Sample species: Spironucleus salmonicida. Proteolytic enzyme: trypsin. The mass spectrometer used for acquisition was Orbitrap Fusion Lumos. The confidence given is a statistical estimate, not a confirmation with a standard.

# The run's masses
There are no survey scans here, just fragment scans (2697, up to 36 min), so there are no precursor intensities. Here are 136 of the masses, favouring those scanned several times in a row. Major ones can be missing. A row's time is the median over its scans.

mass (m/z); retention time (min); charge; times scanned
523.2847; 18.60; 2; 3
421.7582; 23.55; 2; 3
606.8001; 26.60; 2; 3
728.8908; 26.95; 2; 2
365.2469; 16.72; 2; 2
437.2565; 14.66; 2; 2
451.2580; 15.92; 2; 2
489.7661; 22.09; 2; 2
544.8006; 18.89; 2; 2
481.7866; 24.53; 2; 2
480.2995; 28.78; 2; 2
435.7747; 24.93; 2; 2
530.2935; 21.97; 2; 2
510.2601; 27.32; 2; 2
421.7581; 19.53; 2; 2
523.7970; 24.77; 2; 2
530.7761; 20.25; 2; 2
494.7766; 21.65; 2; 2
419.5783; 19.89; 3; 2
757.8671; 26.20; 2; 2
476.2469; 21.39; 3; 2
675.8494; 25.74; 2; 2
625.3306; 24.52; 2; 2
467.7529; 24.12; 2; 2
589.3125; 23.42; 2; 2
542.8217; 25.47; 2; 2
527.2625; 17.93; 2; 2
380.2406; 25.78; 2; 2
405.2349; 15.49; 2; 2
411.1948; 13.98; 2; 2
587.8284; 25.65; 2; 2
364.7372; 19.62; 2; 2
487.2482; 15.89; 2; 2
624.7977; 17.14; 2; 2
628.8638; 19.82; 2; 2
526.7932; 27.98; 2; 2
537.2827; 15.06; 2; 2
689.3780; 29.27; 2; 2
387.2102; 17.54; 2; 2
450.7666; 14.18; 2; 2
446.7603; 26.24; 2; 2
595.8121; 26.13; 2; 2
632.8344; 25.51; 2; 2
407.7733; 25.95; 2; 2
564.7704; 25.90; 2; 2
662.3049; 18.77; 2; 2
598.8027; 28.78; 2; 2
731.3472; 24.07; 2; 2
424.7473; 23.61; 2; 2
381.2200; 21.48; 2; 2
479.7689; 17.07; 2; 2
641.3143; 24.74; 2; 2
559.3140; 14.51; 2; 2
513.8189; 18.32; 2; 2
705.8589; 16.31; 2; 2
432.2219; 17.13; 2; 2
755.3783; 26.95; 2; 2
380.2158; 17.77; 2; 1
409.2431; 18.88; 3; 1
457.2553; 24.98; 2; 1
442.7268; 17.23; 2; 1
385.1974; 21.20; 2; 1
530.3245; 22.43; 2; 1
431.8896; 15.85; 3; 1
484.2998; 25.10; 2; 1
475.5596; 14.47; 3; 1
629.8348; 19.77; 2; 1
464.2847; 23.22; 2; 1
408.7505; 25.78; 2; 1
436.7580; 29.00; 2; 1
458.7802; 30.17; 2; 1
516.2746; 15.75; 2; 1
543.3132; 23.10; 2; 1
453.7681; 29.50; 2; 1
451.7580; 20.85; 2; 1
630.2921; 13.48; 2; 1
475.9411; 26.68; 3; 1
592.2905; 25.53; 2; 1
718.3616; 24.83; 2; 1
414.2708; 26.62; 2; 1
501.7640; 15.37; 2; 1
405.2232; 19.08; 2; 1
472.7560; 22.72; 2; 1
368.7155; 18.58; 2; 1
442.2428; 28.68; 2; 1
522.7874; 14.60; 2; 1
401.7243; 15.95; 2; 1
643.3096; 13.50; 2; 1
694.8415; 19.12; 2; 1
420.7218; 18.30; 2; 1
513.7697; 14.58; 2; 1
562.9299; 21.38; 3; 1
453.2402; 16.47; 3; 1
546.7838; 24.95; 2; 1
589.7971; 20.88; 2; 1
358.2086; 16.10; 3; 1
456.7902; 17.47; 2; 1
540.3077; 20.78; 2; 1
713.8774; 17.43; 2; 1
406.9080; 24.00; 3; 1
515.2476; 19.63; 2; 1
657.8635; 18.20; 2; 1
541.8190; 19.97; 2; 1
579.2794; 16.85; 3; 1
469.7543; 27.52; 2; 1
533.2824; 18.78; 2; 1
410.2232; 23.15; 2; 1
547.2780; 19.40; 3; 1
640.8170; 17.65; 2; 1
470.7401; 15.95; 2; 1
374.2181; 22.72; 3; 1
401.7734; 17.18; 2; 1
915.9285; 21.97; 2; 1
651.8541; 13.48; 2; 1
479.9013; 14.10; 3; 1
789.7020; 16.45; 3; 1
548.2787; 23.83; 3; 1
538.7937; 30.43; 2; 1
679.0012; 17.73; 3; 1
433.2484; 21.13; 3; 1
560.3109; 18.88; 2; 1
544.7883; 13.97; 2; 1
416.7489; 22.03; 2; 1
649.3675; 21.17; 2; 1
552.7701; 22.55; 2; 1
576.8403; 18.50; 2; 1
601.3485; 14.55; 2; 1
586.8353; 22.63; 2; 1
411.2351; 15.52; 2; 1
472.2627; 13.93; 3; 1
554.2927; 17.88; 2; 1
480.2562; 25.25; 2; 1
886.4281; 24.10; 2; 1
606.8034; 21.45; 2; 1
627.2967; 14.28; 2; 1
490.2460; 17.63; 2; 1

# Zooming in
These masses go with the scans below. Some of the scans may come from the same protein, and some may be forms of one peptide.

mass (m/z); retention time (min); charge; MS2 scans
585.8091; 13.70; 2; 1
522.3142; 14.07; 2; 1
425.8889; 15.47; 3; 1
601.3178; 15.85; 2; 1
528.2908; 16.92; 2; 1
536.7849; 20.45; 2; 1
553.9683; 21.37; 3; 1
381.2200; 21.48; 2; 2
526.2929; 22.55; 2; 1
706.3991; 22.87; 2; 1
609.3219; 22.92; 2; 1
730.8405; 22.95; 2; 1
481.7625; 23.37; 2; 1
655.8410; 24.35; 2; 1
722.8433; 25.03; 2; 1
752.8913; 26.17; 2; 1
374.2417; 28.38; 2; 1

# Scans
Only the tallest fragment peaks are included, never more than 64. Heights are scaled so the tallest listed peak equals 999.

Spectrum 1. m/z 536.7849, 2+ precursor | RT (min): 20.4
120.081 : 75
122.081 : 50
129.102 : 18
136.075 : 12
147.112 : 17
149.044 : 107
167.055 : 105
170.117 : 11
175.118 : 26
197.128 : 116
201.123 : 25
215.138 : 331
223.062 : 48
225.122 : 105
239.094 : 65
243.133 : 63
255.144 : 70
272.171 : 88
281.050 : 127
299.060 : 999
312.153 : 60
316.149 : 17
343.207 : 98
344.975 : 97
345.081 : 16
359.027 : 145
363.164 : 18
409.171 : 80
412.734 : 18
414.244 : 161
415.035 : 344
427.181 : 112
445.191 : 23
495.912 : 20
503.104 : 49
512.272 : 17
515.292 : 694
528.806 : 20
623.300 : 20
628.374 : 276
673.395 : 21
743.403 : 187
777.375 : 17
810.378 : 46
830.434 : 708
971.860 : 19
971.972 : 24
Potential peptides: {"ELSDITAAPR": 0.99}
Source protein: Dynein heavy chain (SS50377_11139, V6M597)
Peak labels:
830.434  y8
515.292  y5
215.138  a2
628.374  y6
743.403  y7
414.244  y4
427.181  b4-H2O
225.122  b2-H2O
343.207  y3
272.171  y2
255.144  y2-NH3
243.133  b2
312.153  b3-H2O
175.118  y1
201.123  int LS
445.191  b4
316.149  int LSD

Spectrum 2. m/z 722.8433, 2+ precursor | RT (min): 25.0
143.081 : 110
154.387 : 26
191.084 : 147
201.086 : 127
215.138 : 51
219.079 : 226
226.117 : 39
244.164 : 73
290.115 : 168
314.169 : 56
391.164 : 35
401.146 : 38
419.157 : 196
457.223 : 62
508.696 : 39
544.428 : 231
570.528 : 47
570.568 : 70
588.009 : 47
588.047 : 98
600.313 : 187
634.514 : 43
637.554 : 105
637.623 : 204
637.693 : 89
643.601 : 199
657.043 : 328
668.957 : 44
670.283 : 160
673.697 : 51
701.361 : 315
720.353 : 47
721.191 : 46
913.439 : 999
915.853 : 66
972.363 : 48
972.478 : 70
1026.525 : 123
Potential peptides: {"SMAELPDTPQMPK": 0.99}
Source protein: Dynein heavy chain (SS50377_11139, V6M597)
Peak labels:
913.439  y8
701.361  y6
219.079  b2
419.157  b4
600.313  y5
290.115  b3
670.283  int PDTPQM
191.084  a2
201.086  int AE
1026.525  y9
244.164  y2
457.223  y8++
314.169  int AEL
226.117  int PQ
401.146  b4-H2O
391.164  a4

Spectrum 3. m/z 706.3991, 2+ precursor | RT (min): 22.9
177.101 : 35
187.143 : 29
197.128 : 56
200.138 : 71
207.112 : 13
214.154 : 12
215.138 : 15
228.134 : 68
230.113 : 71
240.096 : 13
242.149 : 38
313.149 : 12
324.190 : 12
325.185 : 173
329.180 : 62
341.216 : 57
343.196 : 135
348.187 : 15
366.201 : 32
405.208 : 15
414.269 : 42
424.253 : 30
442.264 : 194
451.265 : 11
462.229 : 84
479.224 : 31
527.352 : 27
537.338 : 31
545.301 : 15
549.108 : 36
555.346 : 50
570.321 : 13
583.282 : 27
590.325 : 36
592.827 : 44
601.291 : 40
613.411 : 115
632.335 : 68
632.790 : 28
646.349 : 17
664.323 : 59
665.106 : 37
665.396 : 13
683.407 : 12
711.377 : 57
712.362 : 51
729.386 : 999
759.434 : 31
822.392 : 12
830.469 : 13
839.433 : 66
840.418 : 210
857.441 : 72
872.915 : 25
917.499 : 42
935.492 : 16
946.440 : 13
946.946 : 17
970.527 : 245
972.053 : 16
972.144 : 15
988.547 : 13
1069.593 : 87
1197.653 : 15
Potential peptides: {"LTQVLQPGLGGNSK": 0.99}
Source protein: Kinesin (SS50377_17715, V6LPN3)
Peak labels:
729.386  y8
970.527  y10
840.418  y9-NH3
442.264  b4
325.185  b3-H2O
343.196  b3
1069.593  y11
462.229  y5
857.441  y9
230.113  int TQ
200.138  int QV-CO
632.335  y7
228.134  int QV
839.433  y9-H2O
329.180  int TQV
711.377  y8-H2O
341.216  int QVL
197.128  b2-H2O
712.362  y8-NH3
555.346  b5
414.269  a4
242.149  int LQ
590.325  y12-H2O++
537.338  b5-H2O
424.253  b4-H2O
187.143  a2
527.352  a5
215.138  b2
1197.653  y12
348.187  y3
405.208  y4
665.396  b6-H2O
214.154  int LQ-CO
683.407  b6

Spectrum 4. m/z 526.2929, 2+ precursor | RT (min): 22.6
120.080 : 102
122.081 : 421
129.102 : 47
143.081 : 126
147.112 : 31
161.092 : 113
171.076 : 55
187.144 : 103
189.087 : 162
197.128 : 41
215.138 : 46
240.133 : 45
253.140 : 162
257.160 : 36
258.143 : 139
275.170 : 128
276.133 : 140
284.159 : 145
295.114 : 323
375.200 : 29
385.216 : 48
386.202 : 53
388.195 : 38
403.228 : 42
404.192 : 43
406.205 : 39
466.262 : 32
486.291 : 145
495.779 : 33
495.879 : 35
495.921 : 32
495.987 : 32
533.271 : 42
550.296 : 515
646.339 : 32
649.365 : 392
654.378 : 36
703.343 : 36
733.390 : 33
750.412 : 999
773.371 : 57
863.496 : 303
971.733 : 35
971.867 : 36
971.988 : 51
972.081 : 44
Potential peptides: {"STITVFQQK": 0.99}
Source protein: Dynein heavy chain (SS50377_11139, V6M597)
Peak labels:
750.412  y6
550.296  y4
863.496  y7
189.087  b2
284.159  b3-H2O
276.133  int FQ
258.143  y2-NH3
275.170  y2
161.092  a2
187.144  int TI-CO
120.080  Imm-F
171.076  b2-H2O
386.202  y3-NH3
385.216  y3-H2O
129.102  y1-H2O
215.138  int TI
404.192  int FQQ
403.228  y3
533.271  y4-NH3
197.128  int TI-H2O
257.160  y2-H2O
733.390  y6-NH3
147.112  y1
375.200  int VFQ

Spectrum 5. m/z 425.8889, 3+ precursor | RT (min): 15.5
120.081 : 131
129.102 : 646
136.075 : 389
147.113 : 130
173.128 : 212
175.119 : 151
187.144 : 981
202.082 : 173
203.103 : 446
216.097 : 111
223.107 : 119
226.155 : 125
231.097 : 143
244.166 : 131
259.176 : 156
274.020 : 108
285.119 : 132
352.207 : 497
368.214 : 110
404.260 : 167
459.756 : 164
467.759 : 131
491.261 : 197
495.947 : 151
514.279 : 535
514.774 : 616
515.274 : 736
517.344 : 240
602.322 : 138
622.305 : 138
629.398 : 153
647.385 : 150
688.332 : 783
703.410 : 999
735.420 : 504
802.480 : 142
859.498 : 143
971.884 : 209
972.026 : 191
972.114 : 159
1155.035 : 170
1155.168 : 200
Potential peptides: {"TEQDVGELKTR": 0.99}
Source protein: Dynein heavy chain (SS50377_11139, V6M597)
Peak labels:
703.410  y6
515.274  y9-NH3++ 13C
514.774  y9-NH3++
514.279  y9-H2O++
352.207  y6++
203.103  a2
517.344  y4
404.260  y3
259.176  y4++
175.119  y1
231.097  b2
802.480  y7

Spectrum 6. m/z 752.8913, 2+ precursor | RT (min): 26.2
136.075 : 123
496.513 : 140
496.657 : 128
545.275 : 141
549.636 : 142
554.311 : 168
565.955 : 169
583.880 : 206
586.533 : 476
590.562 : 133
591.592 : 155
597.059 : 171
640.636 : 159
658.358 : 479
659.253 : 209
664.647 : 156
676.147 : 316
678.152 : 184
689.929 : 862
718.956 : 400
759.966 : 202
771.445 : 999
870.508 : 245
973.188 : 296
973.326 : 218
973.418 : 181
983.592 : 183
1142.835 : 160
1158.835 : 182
Potential peptides: {"YNDELVLIQNQR": 0.90}
Source protein: Kinesin (SS50377_17715, V6LPN3)
Peak labels:
771.445  y6
658.358  y5
870.508  y7
983.592  y8
545.275  y4
136.075  Imm-Y

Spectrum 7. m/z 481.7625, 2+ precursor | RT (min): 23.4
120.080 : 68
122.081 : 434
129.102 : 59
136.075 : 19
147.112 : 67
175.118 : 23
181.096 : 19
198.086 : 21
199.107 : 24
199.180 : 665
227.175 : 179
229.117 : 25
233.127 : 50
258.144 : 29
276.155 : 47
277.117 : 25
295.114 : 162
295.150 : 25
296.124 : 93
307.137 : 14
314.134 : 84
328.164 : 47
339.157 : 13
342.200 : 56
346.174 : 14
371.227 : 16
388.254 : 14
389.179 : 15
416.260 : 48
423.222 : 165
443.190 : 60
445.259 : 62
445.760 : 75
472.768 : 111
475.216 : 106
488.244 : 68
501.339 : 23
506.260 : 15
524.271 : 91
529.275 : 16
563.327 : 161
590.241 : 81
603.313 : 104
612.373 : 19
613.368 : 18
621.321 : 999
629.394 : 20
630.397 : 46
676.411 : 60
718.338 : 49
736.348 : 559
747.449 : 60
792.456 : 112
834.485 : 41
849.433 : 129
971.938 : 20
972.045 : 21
Potential peptides: {"LIDPTFEK": 0.99}
Source protein: Dynein heavy chain (SS50377_11139, V6M597)
Peak labels:
621.321  y5
199.180  a2
736.348  y6
227.175  b2
423.222  y3
849.433  y7
475.216  int PTFE
603.313  y5-H2O
296.124  int DPT-H2O
524.271  y4
314.134  int DPT
120.080  Imm-F
147.112  y1
129.102  y1-H2O
342.200  b3
718.338  y6-H2O
328.164  int PTF-H2O
276.155  y2
258.144  y2-H2O
277.117  int FE
229.117  int ID
199.107  int PT
181.096  int PT-H2O
506.260  y4-H2O
346.174  int PTF

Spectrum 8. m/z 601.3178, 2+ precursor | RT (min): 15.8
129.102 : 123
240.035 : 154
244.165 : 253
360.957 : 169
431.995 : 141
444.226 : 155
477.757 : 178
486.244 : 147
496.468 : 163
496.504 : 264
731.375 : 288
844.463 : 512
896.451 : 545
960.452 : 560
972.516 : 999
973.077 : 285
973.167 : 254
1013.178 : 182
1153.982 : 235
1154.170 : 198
Potential peptides: {"TQQIQNSINR": 0.90}
Source protein: Dynein heavy chain (SS50377_11139, V6M597)
Peak labels:
972.516  y8
896.451  b8-NH3
844.463  y7
731.375  y6
477.757  y8-H2O++

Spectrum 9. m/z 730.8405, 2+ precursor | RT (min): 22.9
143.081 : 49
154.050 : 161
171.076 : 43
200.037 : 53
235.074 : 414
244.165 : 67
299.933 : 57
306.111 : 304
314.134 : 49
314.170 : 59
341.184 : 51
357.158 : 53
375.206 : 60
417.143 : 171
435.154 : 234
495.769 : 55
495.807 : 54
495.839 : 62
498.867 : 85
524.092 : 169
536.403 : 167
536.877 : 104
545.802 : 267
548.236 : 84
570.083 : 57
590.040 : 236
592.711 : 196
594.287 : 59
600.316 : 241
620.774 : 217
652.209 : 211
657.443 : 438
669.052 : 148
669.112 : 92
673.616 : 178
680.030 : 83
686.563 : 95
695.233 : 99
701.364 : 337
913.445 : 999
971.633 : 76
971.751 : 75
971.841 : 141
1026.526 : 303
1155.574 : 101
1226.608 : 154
Against scan 2, the neutral mass is about 15.99 Da heavier. The peaks in common include that scan's y2, y5, y6, y8 and y9. Shifted by that mass: scan 2's b2 to 235.074, b3 to 306.111, b4 to 435.154.
Potential peptides: {"SM(ox)AELPDTPQMPK": 0.99}
Source protein: Dynein heavy chain (SS50377_11139, V6M597)
Peak labels:
913.445  y8
235.074  b2
701.364  y6
306.111  b3
1026.526  y9
600.316  y5
435.154  b4
417.143  b4-H2O
1226.608  y11
1155.574  y10
548.236  b5
244.165  y2
375.206  y3
314.170  int AEL
357.158  int PQM
314.134  int PDT
171.076  b2-CH4SO

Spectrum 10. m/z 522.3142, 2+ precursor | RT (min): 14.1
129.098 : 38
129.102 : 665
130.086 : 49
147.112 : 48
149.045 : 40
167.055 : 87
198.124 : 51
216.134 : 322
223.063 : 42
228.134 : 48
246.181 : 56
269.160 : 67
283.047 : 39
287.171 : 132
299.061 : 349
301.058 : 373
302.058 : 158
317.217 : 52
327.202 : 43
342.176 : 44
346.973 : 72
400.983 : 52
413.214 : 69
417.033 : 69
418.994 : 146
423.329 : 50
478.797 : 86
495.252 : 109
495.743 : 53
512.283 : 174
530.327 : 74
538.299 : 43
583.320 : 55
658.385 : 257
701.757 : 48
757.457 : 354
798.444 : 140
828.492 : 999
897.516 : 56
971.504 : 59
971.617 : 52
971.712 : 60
Potential peptides: {"SKAVQNVAVK": 0.99}
Source protein: Kinesin (SS50377_17715, V6LPN3)
Peak labels:
828.492  y8
129.102  y1-H2O
757.457  y7
216.134  b2
658.385  y6
798.444  b8
287.171  b3
478.797  y9++
530.327  y5
413.214  int AVQN
269.160  b3-H2O
897.516  b9
246.181  y2
317.217  y3
198.124  b2-H2O
130.086  y1-NH3
147.112  y1
228.134  int VQ
342.176  int VQN

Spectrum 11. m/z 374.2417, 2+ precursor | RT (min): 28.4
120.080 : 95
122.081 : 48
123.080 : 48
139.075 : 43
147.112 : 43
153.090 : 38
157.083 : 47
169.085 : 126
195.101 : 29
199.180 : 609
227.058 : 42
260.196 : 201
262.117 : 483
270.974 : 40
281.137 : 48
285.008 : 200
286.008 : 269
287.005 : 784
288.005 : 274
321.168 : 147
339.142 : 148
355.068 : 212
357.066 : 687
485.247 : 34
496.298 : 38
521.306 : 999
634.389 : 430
Potential peptides: no peptide assigned

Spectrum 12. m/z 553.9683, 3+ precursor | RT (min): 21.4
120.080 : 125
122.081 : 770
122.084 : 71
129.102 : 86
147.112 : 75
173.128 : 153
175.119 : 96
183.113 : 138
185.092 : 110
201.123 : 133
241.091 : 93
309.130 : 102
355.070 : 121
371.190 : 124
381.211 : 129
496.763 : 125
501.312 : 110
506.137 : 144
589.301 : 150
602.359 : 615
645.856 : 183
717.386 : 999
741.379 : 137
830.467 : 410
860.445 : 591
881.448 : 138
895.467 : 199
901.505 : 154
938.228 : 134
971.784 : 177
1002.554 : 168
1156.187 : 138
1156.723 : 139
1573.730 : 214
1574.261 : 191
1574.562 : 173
Potential peptides: {"QELSTVTAIDTTRPK": 0.99}
Source protein: Dynein heavy chain (SS50377_11139, V6M597)
Peak labels:
717.386  y6
602.359  y5
830.467  y7
1002.554  y9
901.505  y8
741.379  b7-H2O
371.190  b3
501.312  y4
129.102  y1-H2O
147.112  y1

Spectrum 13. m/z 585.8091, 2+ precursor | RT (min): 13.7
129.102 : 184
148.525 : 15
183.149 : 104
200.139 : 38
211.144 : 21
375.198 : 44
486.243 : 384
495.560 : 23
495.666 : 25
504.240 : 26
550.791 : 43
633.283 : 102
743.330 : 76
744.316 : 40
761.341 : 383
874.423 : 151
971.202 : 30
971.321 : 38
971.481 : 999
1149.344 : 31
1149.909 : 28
Potential peptides: {"AKPIQEEAER": 0.99}
Source protein: Dynein heavy chain (SS50377_11139, V6M597)
Peak labels:
971.481  y8
486.243  y8++
761.341  y6
874.423  y7
183.149  int PI-CO
633.283  y5
743.330  y6-H2O
375.198  y3
744.316  y6-NH3
200.139  b2
504.240  y4
211.144  int PI

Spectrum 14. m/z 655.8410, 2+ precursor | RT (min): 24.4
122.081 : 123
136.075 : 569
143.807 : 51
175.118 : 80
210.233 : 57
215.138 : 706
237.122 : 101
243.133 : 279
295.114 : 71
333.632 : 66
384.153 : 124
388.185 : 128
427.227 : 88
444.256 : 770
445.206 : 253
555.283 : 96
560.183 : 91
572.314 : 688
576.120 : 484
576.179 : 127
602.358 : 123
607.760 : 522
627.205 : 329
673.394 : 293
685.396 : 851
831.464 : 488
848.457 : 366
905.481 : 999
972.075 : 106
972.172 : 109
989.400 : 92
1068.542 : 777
Potential peptides: {"ELYGYIQPATR": 0.99}
Source protein: Dynein heavy chain (SS50377_11139, V6M597)
Peak labels:
905.481  y8
685.396  y6
1068.542  y9
444.256  y4
215.138  a2
572.314  y5
136.075  Imm-Y
848.457  y7
243.133  b2
445.206  b4-H2O
388.185  b3-H2O
384.153  int YGY
555.283  y5-NH3
427.227  y4-NH3
175.118  y1

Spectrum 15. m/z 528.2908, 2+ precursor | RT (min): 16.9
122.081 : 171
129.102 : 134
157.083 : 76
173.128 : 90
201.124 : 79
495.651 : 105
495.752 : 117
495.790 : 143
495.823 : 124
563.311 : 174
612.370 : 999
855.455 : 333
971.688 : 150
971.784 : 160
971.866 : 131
Potential peptides: {"VTNEPPTGIK": 0.60}
Source protein: Dynein heavy chain (SS50377_11139, V6M597), if the peptide is right
Peak labels:
612.370  y6
855.455  y8
129.102  y1-H2O
173.128  a2
201.124  b2

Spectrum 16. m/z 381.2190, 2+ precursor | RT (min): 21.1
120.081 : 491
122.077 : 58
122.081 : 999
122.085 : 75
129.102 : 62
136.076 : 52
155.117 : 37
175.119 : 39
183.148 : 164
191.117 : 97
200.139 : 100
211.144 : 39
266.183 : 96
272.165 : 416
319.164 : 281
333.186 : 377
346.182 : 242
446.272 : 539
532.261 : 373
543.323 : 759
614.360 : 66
Potential peptides: {"FAPLGTR": 0.99}
Source protein: Dynein heavy chain (SS50377_11139, V6M597)
Peak labels:
543.323  y5
446.272  y4
120.081  Imm-F
272.165  y5++
333.186  y3
183.148  int PL-CO
191.117  a2
614.360  y6
211.144  int PL
175.119  y1

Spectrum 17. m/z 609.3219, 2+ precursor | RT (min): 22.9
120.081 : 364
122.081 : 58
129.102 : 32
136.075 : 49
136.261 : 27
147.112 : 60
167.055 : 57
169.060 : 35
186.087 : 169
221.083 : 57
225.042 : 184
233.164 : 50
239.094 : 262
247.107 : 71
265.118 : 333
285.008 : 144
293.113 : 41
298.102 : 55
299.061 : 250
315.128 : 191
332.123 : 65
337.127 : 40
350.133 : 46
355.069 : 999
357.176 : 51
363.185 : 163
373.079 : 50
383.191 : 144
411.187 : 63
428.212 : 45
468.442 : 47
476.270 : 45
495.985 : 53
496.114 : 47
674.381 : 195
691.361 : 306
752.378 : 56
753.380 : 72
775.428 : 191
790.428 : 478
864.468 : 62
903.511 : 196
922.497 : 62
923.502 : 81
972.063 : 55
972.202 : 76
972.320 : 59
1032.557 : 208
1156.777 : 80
Potential peptides: {"ANELVNTLSEK": 0.99}
Source protein: Dynein heavy chain (SS50377_11139, V6M597)
Peak labels:
790.428  y7
691.361  y6
1032.557  y9
903.511  y8
315.128  b3
186.087  b2
363.185  y3
411.187  b4-NH3
147.112  y1
298.102  b3-NH3
357.176  int NEL
428.212  b4
476.270  y4
169.060  b2-NH3
129.102  y1-H2O

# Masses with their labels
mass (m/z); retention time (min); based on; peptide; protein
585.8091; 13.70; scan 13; AKPIQEEAER; Dynein heavy chain (V6M597)
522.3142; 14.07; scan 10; SKAVQNVAVK; Kinesin (V6LPN3)
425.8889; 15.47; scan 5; TEQDVGELKTR; Dynein heavy chain (V6M597)
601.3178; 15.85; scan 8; TQQIQNSINR; Dynein heavy chain (V6M597)
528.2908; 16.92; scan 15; VTNEPPTGIK (uncertain); Dynein heavy chain (V6M597), if the peptide is right
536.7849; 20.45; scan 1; ELSDITAAPR; Dynein heavy chain (V6M597)
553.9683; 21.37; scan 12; QELSTVTAIDTTRPK; Dynein heavy chain (V6M597)
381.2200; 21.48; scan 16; FAPLGTR; Dynein heavy chain (V6M597)
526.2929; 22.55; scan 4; STITVFQQK; Dynein heavy chain (V6M597)
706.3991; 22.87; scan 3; LTQVLQPGLGGNSK; Kinesin (V6LPN3)
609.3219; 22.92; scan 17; ANELVNTLSEK; Dynein heavy chain (V6M597)
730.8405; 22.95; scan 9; SM(ox)AELPDTPQMPK; Dynein heavy chain (V6M597)
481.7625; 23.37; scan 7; LIDPTFEK; Dynein heavy chain (V6M597)
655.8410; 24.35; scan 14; ELYGYIQPATR; Dynein heavy chain (V6M597)
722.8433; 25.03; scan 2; SMAELPDTPQMPK; Dynein heavy chain (V6M597)
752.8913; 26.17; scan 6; YNDELVLIQNQR; Kinesin (V6LPN3)
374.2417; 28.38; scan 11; unlabelled; -

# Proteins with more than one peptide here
- Scans 1, 2, 4, 5, 7, 8, 9, 12, 13, 14, 16 and 17: 11 peptides of Dynein heavy chain (SS50377_11139, V6M597). These scans cover residues 52-59, 135-145, 158-170, 260-268, 511-517, 720-734, 1028-1038, 1069-1078, 1089-1099, 1163-1172 and 2397-2406 of its 2502 residues. Scan 15 may belong here too.
- Scans 3, 6 and 10: 3 peptides of Kinesin (SS50377_17715, V6LPN3). These scans cover residues 446-457, 762-775 and 802-811 of its 815 residues.